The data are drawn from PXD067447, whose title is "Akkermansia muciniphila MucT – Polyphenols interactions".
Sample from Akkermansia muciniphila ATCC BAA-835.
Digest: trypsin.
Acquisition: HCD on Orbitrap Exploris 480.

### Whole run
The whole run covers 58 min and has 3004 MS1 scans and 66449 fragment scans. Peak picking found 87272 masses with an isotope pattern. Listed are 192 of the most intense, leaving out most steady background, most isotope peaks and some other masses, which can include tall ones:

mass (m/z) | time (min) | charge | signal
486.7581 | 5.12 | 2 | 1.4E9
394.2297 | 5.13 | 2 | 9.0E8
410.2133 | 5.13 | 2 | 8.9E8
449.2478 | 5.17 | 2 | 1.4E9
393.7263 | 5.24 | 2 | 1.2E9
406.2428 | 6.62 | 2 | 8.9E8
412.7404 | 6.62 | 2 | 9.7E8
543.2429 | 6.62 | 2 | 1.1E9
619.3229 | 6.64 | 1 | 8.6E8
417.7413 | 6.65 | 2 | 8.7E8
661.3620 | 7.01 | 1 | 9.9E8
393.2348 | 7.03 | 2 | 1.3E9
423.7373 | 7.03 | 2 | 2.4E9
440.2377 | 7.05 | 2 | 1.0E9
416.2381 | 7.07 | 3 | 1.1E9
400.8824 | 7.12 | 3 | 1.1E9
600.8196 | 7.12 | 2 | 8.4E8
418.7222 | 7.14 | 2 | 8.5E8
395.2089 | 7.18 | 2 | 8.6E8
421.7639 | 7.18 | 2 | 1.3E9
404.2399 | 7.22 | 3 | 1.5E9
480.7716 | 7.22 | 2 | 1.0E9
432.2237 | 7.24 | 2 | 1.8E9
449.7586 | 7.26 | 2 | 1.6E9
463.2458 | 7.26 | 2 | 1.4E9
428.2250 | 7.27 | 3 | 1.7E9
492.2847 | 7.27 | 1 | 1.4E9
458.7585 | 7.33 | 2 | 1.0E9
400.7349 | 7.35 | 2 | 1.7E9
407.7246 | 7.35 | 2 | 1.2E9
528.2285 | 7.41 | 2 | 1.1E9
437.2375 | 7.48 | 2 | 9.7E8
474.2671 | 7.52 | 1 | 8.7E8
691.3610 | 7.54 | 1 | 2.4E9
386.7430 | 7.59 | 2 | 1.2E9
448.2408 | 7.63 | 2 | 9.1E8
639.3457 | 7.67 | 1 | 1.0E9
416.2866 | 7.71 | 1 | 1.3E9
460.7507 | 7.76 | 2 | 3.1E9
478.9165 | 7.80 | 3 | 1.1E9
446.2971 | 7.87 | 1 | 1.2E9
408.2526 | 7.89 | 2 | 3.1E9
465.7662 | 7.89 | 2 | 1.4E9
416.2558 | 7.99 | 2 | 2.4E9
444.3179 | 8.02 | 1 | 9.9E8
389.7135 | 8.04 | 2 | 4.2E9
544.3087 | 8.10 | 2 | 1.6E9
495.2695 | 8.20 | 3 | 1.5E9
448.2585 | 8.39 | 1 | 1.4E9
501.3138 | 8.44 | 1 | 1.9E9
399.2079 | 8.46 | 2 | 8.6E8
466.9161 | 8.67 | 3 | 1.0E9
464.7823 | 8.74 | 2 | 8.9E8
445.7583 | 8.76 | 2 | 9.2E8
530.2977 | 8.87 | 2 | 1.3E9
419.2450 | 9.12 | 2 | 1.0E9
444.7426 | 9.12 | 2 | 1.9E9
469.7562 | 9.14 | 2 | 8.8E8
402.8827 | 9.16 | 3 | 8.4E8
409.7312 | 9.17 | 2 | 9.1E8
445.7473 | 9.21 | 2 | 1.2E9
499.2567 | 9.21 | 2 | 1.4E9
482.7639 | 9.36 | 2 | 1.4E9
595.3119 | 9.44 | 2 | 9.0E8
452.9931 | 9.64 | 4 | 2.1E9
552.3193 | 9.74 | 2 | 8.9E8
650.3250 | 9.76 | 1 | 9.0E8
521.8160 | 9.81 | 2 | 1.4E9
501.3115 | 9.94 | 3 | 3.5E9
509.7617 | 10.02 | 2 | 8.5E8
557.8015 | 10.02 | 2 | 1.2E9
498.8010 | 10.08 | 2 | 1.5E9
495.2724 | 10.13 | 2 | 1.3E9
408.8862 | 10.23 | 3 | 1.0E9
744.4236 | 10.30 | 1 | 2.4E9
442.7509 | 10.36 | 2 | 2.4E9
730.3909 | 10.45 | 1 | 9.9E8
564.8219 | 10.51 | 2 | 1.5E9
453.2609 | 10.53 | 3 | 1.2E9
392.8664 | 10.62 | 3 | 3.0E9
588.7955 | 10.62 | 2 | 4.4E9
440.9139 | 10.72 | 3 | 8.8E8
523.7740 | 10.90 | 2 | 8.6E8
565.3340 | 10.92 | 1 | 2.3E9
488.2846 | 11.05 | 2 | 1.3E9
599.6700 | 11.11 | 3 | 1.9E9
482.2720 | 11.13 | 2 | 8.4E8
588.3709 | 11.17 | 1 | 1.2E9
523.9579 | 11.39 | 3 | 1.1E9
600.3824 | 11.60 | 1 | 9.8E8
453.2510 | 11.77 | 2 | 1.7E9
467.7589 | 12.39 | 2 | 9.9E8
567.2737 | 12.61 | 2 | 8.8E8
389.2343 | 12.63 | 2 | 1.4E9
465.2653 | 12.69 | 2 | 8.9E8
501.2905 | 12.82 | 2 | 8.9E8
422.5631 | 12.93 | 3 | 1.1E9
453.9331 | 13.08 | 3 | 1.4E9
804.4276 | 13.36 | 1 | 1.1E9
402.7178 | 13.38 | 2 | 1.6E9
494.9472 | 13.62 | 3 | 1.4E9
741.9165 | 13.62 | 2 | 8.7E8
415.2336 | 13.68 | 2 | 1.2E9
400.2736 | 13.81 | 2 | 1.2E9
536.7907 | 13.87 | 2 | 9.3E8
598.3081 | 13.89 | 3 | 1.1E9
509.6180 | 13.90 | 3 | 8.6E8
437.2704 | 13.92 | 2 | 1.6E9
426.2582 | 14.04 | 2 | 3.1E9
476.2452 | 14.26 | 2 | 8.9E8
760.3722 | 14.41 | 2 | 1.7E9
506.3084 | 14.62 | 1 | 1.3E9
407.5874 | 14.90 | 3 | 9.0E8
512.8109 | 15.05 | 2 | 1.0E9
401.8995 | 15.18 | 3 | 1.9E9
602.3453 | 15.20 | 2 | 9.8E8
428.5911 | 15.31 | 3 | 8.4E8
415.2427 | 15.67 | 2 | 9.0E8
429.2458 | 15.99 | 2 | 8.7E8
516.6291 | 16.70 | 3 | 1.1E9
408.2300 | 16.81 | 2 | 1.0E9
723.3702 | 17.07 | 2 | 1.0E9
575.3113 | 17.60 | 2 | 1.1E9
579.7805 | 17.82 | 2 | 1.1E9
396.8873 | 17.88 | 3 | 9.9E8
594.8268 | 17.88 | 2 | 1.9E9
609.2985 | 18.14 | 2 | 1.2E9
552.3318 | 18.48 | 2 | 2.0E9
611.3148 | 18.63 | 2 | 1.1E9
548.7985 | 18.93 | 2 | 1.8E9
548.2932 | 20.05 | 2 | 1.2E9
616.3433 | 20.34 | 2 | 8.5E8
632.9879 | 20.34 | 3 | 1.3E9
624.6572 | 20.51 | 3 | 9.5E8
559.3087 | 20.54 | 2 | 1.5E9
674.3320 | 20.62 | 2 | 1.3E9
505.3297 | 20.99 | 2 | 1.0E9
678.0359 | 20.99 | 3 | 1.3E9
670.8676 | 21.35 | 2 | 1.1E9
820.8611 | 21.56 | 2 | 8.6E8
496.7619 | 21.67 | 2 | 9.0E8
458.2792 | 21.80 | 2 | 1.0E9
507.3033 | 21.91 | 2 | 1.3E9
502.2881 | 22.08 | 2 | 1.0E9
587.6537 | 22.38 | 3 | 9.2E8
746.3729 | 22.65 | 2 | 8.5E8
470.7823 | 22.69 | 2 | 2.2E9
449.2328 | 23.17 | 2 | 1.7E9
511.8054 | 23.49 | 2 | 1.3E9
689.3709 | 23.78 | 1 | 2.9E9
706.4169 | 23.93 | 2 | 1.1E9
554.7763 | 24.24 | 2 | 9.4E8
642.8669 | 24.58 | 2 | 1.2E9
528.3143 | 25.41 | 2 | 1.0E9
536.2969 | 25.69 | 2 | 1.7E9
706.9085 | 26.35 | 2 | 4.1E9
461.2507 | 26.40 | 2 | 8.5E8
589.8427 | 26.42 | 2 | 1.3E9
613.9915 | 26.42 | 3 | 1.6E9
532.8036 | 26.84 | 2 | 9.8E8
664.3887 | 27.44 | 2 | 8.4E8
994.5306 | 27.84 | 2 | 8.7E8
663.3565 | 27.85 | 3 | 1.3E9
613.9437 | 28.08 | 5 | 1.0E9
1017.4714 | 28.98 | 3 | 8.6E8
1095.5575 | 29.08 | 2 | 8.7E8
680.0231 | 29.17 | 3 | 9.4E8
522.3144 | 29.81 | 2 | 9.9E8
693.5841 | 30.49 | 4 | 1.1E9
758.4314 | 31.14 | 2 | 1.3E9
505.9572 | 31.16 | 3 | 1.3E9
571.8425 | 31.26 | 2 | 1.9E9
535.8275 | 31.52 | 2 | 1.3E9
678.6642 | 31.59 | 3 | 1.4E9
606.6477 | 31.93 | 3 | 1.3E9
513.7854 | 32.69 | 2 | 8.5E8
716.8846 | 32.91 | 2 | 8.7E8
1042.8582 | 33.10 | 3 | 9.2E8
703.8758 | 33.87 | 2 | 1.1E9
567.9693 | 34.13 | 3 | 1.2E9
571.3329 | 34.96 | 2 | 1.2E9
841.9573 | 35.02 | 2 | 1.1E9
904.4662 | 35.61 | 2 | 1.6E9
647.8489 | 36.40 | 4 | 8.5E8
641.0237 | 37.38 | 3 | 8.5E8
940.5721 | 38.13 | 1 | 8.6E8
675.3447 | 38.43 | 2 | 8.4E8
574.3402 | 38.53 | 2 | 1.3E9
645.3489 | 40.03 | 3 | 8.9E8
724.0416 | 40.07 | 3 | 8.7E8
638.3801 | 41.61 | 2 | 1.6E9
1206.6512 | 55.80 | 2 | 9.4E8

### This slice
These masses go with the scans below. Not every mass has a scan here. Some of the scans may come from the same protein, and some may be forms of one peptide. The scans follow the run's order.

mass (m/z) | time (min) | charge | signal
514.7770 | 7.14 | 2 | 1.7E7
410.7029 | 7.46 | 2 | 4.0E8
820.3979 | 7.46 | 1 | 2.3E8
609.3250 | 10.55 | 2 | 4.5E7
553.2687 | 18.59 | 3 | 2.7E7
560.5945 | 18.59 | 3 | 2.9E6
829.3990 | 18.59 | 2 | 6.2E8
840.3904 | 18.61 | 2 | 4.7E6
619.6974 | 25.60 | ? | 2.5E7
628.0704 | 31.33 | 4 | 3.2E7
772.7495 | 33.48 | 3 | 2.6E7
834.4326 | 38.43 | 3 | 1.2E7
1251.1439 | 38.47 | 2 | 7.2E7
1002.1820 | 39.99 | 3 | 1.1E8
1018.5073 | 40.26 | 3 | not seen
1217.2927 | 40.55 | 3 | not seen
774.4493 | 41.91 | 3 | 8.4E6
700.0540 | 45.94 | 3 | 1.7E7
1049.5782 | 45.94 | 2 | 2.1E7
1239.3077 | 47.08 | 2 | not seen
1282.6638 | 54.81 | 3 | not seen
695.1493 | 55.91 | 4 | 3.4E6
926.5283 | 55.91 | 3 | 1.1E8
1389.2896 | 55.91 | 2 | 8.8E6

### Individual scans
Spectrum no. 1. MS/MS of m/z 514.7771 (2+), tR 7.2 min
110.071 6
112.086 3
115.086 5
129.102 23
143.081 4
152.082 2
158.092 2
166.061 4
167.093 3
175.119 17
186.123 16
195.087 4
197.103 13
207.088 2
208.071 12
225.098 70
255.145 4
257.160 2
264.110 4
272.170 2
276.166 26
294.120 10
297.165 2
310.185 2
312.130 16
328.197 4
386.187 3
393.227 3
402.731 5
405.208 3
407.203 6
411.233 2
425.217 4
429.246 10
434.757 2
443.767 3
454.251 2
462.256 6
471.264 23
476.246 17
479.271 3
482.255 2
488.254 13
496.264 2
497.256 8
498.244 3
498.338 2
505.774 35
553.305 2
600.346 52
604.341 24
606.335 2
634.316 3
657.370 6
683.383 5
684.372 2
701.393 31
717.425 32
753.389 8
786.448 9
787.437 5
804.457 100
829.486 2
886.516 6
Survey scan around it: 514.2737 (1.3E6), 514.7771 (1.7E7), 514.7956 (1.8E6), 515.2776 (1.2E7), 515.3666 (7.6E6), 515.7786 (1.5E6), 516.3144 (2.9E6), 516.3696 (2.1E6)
Peak assignments:
804.457: y7
225.098: b2
505.774: precursor-H2O^2
717.425: y6
276.166: y2
604.341: y5
471.264: y8^2
476.246: y4
175.119: y1
312.130: b3
197.103: a2
294.120: b3-H2O
786.448: y7-H2O
753.389: b7
462.256: y8-H2O^2
407.203: b4-H2O
110.071: imm H
787.437: y7-NH3
402.731: y7^2
425.217: b4
405.208: y3
112.086: imm R-NH3
158.092: y1-NH3
553.305: b5
606.335: b6-H2O
207.088: b2-H2O
Rank 1: SHSLKAETR
Probability: 99%
From: Large ribosomal subunit protein bL25 (rplY, B2UL21)

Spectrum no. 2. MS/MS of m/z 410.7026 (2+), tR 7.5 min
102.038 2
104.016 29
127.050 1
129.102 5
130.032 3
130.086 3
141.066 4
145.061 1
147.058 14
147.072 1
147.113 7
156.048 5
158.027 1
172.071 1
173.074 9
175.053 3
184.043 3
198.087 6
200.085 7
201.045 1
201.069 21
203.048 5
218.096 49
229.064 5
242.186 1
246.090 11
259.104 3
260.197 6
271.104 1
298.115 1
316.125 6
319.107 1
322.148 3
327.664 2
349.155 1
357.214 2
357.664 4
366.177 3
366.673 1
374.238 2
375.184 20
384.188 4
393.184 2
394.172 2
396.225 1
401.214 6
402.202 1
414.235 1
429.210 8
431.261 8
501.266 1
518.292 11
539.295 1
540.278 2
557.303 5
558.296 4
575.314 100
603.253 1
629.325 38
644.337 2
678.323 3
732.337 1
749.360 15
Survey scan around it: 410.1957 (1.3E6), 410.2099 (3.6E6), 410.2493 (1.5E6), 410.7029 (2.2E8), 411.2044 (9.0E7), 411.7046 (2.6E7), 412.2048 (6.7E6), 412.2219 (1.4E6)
Peak assignments:
575.314: y6
218.096: a2
375.184: y7^2
749.360: y7
518.292: y5
246.090: b2
431.261: y4
147.113: y1
260.197: y2
316.125: GSGN internal
557.303: y6-H2O
129.102: y1-H2O
259.104: SGN internal
366.177: y7-H2O^2
130.086: y1-NH3
357.214: y3-NH3
374.238: y3
732.337: y7-NH3
414.235: y4-NH3
127.050: GS-H2O internal
145.061: GS internal
501.266: y5-NH3
172.071: GN internal
319.107: C[Propionamide]GS internal
366.673: y7-NH3^2
242.186: y2-H2O
Rank 1: AC[Propionamide]GSGNLK
Probability: 90%
From: Large ribosomal subunit protein bL25 (rplY, B2UL21)

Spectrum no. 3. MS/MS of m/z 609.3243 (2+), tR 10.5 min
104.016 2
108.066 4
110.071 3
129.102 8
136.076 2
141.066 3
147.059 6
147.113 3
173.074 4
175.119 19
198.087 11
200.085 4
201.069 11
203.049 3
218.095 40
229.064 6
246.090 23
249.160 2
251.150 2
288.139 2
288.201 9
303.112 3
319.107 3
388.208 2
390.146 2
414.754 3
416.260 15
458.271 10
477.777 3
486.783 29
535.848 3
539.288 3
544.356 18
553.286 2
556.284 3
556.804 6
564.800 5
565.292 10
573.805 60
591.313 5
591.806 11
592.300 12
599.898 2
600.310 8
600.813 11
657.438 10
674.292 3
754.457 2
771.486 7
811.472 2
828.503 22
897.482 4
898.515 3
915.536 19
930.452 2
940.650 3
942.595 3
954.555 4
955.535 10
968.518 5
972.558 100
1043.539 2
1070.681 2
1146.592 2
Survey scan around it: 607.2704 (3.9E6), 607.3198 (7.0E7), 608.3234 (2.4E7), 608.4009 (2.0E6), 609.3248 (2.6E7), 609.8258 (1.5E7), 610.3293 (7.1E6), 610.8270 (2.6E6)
Relative to scan 2, this peptide measures about 397.24 Da heavier. The peaks in common include scan 2's b2. Moved by the same mass: scan 2's y1 to 544.356 (y4 here), y2 to 657.438 (y5 here), y3 to 771.486 (y6 here), y4 to 828.503 (y7 here), y5 to 915.536 (y8 here).
Peak assignments:
972.558: y9
573.805: y10^2
218.095: a2
486.783: y9^2
246.090: b2
828.503: y7
915.536: y8
175.119: y1
544.356: y4
416.260: y3
600.813: precursor-NH3^2
657.438: y5
955.535: y9-NH3
458.271: y8^2
565.292: y10-NH3^2
288.201: y2
771.486: y6
564.800: y10-H2O^2
954.555: y9-H2O
414.754: y7^2
674.292: b7
319.107: C[Propionamide]GS internal
303.112: b3
477.777: y9-H2O^2
898.515: y8-NH3
390.146: b4
930.452: b9
1043.539: b10
811.472: y7-NH3
754.457: y6-NH3
Rank 1: AC[Propionamide]GSGNLKQLR
Probability: 90%
From: Large ribosomal subunit protein bL25 (rplY, B2UL21)

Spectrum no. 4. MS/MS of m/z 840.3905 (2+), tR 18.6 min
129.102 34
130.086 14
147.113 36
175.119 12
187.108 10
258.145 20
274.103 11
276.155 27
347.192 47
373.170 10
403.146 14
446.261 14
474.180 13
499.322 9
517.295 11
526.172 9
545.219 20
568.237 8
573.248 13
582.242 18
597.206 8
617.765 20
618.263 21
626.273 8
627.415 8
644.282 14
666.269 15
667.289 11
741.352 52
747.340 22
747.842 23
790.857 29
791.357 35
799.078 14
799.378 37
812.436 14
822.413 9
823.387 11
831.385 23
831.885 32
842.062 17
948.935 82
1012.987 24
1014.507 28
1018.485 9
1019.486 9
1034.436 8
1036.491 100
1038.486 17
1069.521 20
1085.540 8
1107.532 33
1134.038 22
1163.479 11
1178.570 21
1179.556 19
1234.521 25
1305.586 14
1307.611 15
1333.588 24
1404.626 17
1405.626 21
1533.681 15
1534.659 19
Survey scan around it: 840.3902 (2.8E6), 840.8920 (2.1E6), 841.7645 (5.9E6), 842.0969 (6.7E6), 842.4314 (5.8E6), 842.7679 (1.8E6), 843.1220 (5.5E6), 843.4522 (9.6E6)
Peak assignments:
1036.491: y10
347.192: y3
147.113: y1
791.357: y16^2 M+1
129.102: y1-H2O
1107.532: y11
831.885: precursor-H2O^2 M+1
790.857: y16^2
276.155: y2
1234.521: b13
1333.588: b14
747.842: y15^2 M+1
831.385: precursor-H2O^2
747.340: y15^2
1405.626: b15 M+1
1178.570: y12
258.145: y2-H2O
1404.626: b15
1533.681: b16
1307.611: y13
403.146: SGEE internal
1305.586: a14
130.086: y1-NH3
644.282: b7
446.261: y4
573.248: b6
1163.479: b12
274.103: SGE internal
517.295: y5
373.170: b4
187.108: b2
1019.486: y10-H2O M+1
1018.485: y10-H2O
626.273: b7-H2O
1034.436: b11
Rank 1: VSGEEAAPAAEEAVAEK with a sodium ion in place of a proton (+21.982 Da) (unlocalised)
Probability: 90%
From: Large ribosomal subunit protein bL25 (rplY, B2UL21)

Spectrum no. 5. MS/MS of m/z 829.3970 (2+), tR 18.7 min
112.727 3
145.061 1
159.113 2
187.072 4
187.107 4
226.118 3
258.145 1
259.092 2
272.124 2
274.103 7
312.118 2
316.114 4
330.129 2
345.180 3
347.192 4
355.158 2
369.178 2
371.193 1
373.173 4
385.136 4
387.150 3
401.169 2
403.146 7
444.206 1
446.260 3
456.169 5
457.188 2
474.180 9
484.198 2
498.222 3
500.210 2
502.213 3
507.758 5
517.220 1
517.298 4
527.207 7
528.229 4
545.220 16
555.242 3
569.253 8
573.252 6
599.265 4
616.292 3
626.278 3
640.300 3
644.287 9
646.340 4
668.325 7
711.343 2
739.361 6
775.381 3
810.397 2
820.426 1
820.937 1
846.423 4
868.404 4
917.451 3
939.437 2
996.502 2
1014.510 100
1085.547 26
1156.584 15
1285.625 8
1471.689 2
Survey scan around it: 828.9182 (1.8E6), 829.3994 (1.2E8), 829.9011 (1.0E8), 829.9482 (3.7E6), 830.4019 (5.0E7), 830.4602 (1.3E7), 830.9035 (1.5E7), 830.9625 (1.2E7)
Compared with scan 4, the neutral mass is about 21.99 Da lighter. Shared peaks include that scan's b2, b4, b6, b7, y3, y4 and y5. Shifted by that mass: scan 4's y10 to 1014.510, y11 to 1085.547, y12 to 1156.584, y13 to 1285.625.
Peak assignments:
1014.510: y10
1085.547: y11
1156.584: y12
644.287: b7
569.253: PAAEEA internal
1285.625: y13
403.146: SGEE internal
274.103: SGE internal
573.252: b6
507.758: y10^2
187.072: GE internal
316.114: GEE internal
347.192: y3
373.173: b4
517.298: y5
846.423: y8
187.107: b2
646.340: y6
387.150: GEEA internal
446.260: y4
616.292: a7
917.451: y9
775.381: y7
626.278: b7-H2O
498.222: PAAEE internal
502.213: b5
555.242: b6-H2O
226.118: b3-H2O
369.178: EAAP internal
159.113: a2
996.502: y10-H2O
330.129: EEA internal
259.092: EE internal
312.118: EEA-H2O internal
272.124: EAA internal
1471.689: y15
401.169: EEAA internal
355.158: b4-H2O
258.145: y2-H2O
145.061: SG internal
371.193: EAVA internal
Rank 1: VSGEEAAPAAEEAVAEK
Probability: 99%
From: Large ribosomal subunit protein bL25 (rplY, B2UL21)

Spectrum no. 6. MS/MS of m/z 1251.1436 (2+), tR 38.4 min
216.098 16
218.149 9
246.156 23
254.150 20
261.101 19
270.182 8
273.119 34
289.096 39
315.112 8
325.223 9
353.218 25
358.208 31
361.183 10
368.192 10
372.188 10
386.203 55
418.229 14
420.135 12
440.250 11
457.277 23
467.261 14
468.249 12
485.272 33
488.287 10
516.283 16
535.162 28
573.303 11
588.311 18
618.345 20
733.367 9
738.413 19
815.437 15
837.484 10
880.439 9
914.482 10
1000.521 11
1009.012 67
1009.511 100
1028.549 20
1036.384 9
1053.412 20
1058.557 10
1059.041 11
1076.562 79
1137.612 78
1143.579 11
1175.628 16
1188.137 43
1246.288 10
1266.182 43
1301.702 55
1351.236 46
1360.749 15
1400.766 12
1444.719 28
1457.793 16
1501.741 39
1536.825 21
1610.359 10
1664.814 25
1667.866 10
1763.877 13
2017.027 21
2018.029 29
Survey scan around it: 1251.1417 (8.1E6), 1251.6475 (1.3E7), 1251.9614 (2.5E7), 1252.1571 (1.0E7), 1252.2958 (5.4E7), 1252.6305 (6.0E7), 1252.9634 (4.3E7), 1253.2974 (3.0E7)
Peak assignments:
1009.511: y19^2 M+1
1009.012: y19^2
386.203: b4
1501.741: y14
273.119: b3
485.272: b5
358.208: a4
2018.029: y19 M+1
1444.719: y13
353.218: VPGV internal
1664.814: y15
457.277: a5
246.156: y2
2017.027: y19
254.150: VPG internal
1028.549: y9
738.413: b8
588.311: y5
216.098: b2
516.283: PGVVY internal
815.437: y7
467.261: b5-H2O
1763.877: y16
468.249: b5-NH3
1143.579: y10
573.303: PGVVYG internal
361.183: y3
837.484: b9
368.192: b4-H2O
270.182: GLV internal
Rank 1: SQGLVPGVVYGPGFDNVNIQVDAR
Probability: 99%
From: Large ribosomal subunit protein bL25 (rplY, B2UL21)

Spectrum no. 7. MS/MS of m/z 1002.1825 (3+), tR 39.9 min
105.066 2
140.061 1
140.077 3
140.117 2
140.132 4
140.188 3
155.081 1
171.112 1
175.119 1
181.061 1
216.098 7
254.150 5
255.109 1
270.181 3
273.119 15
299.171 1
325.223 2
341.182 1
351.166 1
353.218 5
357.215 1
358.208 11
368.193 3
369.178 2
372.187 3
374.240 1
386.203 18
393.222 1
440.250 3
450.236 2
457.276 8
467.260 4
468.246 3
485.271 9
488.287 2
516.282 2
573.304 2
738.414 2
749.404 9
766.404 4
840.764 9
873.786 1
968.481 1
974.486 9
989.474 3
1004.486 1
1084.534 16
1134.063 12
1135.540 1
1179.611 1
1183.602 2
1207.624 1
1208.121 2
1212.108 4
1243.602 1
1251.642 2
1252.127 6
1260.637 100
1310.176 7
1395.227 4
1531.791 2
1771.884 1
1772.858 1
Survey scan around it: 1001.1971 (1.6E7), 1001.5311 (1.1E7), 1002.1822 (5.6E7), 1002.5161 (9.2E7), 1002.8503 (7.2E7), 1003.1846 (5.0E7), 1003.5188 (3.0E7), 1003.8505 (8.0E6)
Compared with scan 6, this peptide measures about 503.25 Da heavier. Shared peaks include that scan's b2, b3, b4, b5 and b8. Moved by the same mass, divided by the ion's charge: scan 6's y2 to 749.404 (y6 here), y9 to 1531.791 (y13 here), y19^2 to 1260.637 (y23^2 here).
Peak assignments:
1260.637: y23^2
386.203: b4
1084.534: y19^2
273.119: b3
1134.063: y20^2
358.208: a4
485.271: b5
749.404: y6
974.486: y17^2
457.276: a5
216.098: b2
1310.176: y24^2
1252.127: y23-NH3^2
254.150: VPG internal
353.218: VPGV internal
766.404: y13^2
467.260: b5-H2O
1212.108: y22^2
1395.227: y26^2
468.246: b5-NH3
368.193: b4-H2O
270.181: GLV internal
516.282: PGVVY internal
1531.791: y13
1183.602: y21^2
369.178: b4-NH3
738.414: b8
573.304: PGVVYG internal
171.112: GL internal
155.081: PG internal
393.222: y3
175.119: y1
299.171: QGL internal
255.109: b3-H2O
Rank 1: SQGLVPGVVYGPGFDNVNIQVDAREFAR
Probability: 90%
From: Large ribosomal subunit protein bL25 (rplY, B2UL21)

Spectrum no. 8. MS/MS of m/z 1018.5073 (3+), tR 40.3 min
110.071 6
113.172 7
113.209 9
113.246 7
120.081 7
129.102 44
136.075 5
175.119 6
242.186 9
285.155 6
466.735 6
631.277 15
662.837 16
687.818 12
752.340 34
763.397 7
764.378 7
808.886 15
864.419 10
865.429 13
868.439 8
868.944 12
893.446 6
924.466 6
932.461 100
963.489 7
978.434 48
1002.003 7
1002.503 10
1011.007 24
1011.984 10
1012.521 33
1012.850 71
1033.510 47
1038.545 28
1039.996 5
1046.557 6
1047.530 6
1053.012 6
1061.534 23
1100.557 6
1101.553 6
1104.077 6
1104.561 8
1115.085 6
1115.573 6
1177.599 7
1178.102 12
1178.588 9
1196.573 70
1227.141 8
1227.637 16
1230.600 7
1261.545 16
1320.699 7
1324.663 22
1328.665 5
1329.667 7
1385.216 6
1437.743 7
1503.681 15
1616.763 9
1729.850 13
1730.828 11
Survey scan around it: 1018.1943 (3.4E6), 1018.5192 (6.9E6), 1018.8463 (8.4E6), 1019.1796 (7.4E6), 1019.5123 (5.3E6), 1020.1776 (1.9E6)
Peak assignments: none
Rank 1: none found
Several fragments fit a peptide of similar m/z: QGVESVVFDKVQPNPVVEHVMEASSLAR, 3+, precursor 1017.86. Ions: y1 175.119, b3 285.155, y8 864.419, y9 963.489, y10 1100.557, y12 1328.665

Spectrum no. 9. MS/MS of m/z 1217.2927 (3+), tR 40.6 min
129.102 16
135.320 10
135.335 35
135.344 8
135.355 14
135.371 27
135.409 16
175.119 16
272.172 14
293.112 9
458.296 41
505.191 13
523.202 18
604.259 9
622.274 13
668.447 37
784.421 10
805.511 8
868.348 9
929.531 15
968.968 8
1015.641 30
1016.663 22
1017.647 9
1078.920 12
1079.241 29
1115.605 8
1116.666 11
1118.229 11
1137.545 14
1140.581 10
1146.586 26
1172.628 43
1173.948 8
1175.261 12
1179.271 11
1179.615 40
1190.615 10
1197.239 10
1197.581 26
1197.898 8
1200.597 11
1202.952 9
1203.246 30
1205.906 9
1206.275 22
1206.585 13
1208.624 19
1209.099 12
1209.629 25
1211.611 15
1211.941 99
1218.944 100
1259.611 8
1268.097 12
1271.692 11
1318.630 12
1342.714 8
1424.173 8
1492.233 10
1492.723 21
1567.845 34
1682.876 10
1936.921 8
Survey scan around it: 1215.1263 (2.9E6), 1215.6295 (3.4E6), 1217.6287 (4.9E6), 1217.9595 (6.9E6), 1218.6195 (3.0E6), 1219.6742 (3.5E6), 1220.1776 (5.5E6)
Peak assignments: none
Rank 1: no reliable match
Several fragments fit a peptide of similar m/z: ETYEVMDPQAVGWGATELPLTK, 2+, precursor 1218.09. Ions: y4 458.296, b4 523.202, b5 622.274, y9 929.531, y10 1115.605, y11 1172.628, y12 1271.692, y15 1567.845, y16 1682.876

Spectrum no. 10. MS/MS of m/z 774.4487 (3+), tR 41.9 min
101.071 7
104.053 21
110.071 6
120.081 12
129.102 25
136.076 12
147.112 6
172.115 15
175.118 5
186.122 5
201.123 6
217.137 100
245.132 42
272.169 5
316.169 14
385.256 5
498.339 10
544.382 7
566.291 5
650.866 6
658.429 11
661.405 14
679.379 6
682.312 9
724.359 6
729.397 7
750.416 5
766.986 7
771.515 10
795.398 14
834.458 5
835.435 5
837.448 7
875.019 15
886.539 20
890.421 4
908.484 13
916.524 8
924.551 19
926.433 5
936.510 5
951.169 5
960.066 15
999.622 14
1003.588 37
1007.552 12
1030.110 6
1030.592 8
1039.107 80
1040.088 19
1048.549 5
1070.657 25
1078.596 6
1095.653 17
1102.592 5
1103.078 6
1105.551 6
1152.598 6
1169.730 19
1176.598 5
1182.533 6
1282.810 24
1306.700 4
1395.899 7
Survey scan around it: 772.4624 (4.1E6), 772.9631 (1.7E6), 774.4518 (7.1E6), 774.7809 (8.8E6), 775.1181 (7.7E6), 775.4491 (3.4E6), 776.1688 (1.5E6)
Peak assignments:
217.137: a2
1039.107: y20^2
245.132: b2
1003.588: y19^2
129.102: y1-H2O
1070.657: y10
1282.810: y12
104.053: imm M
886.539: y8
924.551: y17^2
1169.730: y11
1095.653: y21^2
875.019: y16^2
960.066: y18^2
316.169: b3
999.622: y9
658.429: y6
771.515: y7
1030.592: y20-NH3^2
1395.899: y13
544.382: y5
766.986: y14^2
1030.110: y20-H2O^2
147.112: y1
1152.598: b11
110.071: imm H
186.122: GK internal
926.433: b9
Rank 1: MLASAVSEHILVALDINGKIVK
Probability: 99%
From: Large ribosomal subunit protein bL25 (rplY, B2UL21)

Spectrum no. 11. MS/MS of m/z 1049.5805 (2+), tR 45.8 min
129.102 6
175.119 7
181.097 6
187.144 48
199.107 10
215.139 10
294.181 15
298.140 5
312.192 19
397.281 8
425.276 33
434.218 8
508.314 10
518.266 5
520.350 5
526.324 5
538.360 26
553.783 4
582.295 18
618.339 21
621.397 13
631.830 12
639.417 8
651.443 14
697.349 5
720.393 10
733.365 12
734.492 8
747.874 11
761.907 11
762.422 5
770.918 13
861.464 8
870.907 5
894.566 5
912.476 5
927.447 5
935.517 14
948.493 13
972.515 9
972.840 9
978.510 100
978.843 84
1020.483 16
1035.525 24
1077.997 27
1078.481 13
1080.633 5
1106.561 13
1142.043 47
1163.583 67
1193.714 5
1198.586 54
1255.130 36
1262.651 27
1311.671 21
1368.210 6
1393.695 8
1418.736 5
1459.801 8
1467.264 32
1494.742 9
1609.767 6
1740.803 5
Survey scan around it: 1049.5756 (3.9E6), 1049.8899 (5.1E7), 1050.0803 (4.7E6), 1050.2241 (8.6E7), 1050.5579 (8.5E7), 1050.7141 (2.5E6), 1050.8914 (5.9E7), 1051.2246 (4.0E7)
Peak assignments:
935.517: y18^2
1459.801: y14
175.119: y1
Rank 1: DLPEAITADISGLKLGESLR
Probability: 60%
Alternatives: other (40%)
From: Large ribosomal subunit protein bL25 (rplY, B2UL21), if the peptide is right
Probably co-isolated: TIPTLLIIKDGEIMDTMVGASSKDAIMQR, 3+, precursor 1049.89. Ions: b2 215.139, b3 312.192, y3 434.218, b5 526.324, y5 618.339, y6 733.365, y7 861.464, y8 948.493, y9 1035.525, y10 1106.561, y11 1163.583, y12 1262.651, y13 1393.695, y14 1494.742, y15 1609.767, y16 1740.803

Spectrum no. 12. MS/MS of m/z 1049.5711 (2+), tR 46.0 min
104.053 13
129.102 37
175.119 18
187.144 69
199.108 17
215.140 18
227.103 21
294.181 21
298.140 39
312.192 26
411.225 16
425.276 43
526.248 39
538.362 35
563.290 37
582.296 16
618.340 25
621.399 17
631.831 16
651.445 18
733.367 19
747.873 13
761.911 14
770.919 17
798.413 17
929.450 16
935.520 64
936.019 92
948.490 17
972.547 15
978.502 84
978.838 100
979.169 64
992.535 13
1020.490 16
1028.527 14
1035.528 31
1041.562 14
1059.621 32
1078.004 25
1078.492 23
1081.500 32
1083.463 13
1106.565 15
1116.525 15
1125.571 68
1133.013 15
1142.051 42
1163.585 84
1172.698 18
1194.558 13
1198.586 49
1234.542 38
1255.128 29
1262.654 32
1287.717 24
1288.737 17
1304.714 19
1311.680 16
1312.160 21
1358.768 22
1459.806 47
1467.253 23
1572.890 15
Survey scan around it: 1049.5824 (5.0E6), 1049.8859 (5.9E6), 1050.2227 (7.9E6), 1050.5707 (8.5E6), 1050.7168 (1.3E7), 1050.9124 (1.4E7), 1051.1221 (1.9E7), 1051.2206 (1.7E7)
Peak assignments:
936.019: y18^2 M+1
935.520: y18^2
1459.806: y14
526.248: b5
1059.621: y10
1287.717: y12
1358.768: y13
1172.698: y11
175.119: y1
1572.890: y15
Rank 1: DLPEAITADISGLKLGESLR
Probability: 90%
From: Large ribosomal subunit protein bL25 (rplY, B2UL21)
Probably co-isolated: TIPTLLIIKDGEIMDTMVGASSKDAIMQR, 3+, precursor 1049.89. Ions: b2 215.140, b3 312.192, y5 618.340, y6 733.367, y8 948.490, y9 1035.528, y10 1106.565, y11 1163.585, y12 1262.654

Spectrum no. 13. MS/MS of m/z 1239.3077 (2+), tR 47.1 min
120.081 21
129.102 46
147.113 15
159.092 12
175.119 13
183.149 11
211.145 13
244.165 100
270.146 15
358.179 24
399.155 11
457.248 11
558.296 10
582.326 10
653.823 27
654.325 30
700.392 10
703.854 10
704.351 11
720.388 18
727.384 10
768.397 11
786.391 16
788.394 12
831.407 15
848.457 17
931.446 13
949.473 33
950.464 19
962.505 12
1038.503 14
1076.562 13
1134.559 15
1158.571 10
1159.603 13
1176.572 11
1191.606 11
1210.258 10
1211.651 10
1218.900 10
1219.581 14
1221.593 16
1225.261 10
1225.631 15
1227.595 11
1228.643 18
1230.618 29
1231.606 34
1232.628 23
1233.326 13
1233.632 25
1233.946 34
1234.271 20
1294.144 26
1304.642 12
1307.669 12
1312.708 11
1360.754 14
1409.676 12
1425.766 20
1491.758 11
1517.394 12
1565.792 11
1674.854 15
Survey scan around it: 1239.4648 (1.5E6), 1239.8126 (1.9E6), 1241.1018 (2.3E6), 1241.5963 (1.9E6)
Peak assignments: none
Rank 1: no reliable match

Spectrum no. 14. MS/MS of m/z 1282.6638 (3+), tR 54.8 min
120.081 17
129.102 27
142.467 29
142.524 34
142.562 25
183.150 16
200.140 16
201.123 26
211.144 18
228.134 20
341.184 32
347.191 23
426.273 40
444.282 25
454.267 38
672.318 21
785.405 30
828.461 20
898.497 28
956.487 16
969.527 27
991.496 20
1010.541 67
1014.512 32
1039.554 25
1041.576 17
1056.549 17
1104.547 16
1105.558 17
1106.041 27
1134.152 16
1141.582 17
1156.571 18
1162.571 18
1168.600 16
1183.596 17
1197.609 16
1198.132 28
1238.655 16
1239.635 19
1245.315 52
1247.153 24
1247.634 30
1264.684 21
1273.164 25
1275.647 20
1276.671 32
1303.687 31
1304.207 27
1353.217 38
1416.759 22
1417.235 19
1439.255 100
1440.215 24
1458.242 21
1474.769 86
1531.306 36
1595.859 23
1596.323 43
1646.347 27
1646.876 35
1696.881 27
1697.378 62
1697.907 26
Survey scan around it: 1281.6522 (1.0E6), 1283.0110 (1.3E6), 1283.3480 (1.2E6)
Relative to scan 5, this peptide measures about 2188.19 Da heavier. The peaks in common include scan 5's y3, y10 and y12.
Peak assignments:
1439.255: y29^2
1474.769: y30^2
1697.378: y34^2 M+1
426.273: a5
1353.217: y27^2
454.267: b5
1531.306: y31^2
341.184: PSGV internal
1276.671: precursor-H2O^3
1014.512: y10
1303.687: y26^2
785.405: b8
898.497: b9
129.102: y1-H2O
969.527: b10
1646.347: y33^2
1696.881: y34^2
201.123: VT internal
1247.153: y25^2
347.191: y3
1416.759: b29^2
991.496: y20^2
211.144: b2
1156.571: y12
1105.558: y22^2
1141.582: b12
183.150: a2
1197.609: y24^2
1238.655: y25-NH3^2
Rank 1: LPSGVTTELAGDVIVAIVEAPRVSGEEAAPAAEEAVAEK
Probability: 90%
From: Large ribosomal subunit protein bL25 (rplY, B2UL21)

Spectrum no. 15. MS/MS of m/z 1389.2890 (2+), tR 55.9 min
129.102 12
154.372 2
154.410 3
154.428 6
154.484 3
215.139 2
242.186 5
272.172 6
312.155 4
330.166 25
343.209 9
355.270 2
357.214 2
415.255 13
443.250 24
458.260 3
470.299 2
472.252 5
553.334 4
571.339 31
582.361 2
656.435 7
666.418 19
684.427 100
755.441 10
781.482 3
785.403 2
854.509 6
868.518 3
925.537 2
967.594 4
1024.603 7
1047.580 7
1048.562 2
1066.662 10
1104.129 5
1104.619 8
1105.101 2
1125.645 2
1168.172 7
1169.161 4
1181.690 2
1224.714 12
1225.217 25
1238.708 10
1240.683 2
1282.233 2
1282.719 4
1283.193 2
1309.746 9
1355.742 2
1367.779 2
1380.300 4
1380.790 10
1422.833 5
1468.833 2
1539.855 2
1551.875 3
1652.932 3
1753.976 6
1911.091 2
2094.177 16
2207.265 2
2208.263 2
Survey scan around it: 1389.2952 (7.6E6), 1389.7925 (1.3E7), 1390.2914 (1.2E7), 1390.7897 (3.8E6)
Peak assignments:
684.427: b6
571.339: b5
330.166: b3
1225.217: y24^2 M+1
443.250: b4
666.418: b6-H2O
2094.177: b21
415.255: a4
1224.714: y24^2
1238.708: y12
1066.662: y10
755.441: y7
343.209: y3
1309.746: y13
656.435: a6
1024.603: b10
1047.580: b21^2
1168.172: y23^2
1753.976: y17
854.509: y8
272.172: y2
242.186: LK internal
1422.833: y14
472.252: y4
1104.129: b22^2
553.334: b5-H2O
967.594: y9
312.155: b3-H2O
1652.932: y16
781.482: b7
1551.875: y15
458.260: TDLK internal
868.518: b8
357.214: DLK internal
2208.263: b22 M+1
1355.742: b13
215.139: b2
1125.645: b11
1282.233: y25^2
1181.690: y11
1539.855: b15
1468.833: b14
925.537: b9
355.270: LKL internal
470.299: DLKL internal
2207.265: b22
Rank 1: ITDLKLPSGVTTELAGDVIVAIVEAPR
Probability: 99%
From: Large ribosomal subunit protein bL25 (rplY, B2UL21)

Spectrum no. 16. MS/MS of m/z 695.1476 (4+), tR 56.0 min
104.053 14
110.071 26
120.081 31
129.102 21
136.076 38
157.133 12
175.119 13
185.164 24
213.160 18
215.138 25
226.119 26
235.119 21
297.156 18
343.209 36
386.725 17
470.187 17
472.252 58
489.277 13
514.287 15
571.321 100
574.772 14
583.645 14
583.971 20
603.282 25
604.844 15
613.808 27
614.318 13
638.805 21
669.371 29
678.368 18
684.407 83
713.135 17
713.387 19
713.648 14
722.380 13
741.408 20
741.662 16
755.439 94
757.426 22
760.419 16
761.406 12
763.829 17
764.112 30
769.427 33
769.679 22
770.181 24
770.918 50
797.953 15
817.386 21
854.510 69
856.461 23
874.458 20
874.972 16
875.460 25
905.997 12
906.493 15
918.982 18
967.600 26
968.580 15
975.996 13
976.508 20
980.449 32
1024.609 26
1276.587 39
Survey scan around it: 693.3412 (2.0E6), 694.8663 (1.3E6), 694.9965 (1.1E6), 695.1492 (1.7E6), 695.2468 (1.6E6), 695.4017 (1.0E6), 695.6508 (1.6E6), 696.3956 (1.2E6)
The same neutral mass as scan 15, in a different charge state and at about the same time. The peaks in common include that scan's b2, b10, y3, y4, y7, y8 and y9.
Peak assignments:
571.321: y5
755.439: y7
684.407: y6
854.510: y8
472.252: y4
343.209: y3
669.371: b13-H2O^2
1024.609: b10
967.600: y9
215.138: b2
856.461: b17^2
678.368: b13^2
906.493: b18^2 M+1
604.844: b12-H2O^2
175.119: y1
905.997: b18^2
Rank 1: ITDLKLPSGVTTELAGDVIVAIVEAPR
Probability: 90%
From: Large ribosomal subunit protein bL25 (rplY, B2UL21)

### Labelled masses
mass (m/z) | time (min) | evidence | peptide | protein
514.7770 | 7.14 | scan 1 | SHSLKAETR | rplY
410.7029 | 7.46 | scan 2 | AC[Propionamide]GSGNLK | rplY
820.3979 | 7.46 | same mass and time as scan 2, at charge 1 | AC[Propionamide]GSGNLK | rplY
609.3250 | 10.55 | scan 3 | AC[Propionamide]GSGNLKQLR | rplY
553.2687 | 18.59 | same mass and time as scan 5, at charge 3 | VSGEEAAPAAEEAVAEK | rplY
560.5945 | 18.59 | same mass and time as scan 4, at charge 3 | VSGEEAAPAAEEAVAEK with a sodium ion in place of a proton (+21.982 Da); the site is not settled | rplY
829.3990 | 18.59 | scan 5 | VSGEEAAPAAEEAVAEK | rplY
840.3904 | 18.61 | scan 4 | VSGEEAAPAAEEAVAEK with a sodium ion in place of a proton (+21.982 Da) (unlocalised) | rplY
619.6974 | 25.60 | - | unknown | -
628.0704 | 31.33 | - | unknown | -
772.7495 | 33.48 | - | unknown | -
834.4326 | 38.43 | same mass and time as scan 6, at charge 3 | SQGLVPGVVYGPGFDNVNIQVDAR | rplY
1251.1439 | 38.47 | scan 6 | SQGLVPGVVYGPGFDNVNIQVDAR | rplY
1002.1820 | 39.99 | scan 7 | SQGLVPGVVYGPGFDNVNIQVDAREFAR | rplY
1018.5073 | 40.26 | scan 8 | unknown | -
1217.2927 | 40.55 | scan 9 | unknown | -
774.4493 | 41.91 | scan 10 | MLASAVSEHILVALDINGKIVK | rplY
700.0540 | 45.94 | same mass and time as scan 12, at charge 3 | DLPEAITADISGLKLGESLR | rplY
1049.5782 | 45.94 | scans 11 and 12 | DLPEAITADISGLKLGESLR | rplY
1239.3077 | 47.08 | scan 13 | unknown | -
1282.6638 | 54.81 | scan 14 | LPSGVTTELAGDVIVAIVEAPRVSGEEAAPAAEEAVAEK | rplY
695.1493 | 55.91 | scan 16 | ITDLKLPSGVTTELAGDVIVAIVEAPR | rplY
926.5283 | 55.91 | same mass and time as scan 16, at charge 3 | ITDLKLPSGVTTELAGDVIVAIVEAPR | rplY
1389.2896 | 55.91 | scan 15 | ITDLKLPSGVTTELAGDVIVAIVEAPR | rplY

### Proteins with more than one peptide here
- Scans 1, 2, 3, 4, 5, 6, 7, 10, 12, 14, 15 and 16: 10 peptides of Large ribosomal subunit protein bL25 (rplY, B2UL21). These scans cover residues 4-73 and 138-201 of its 201 residues. Scan 11 may belong here too.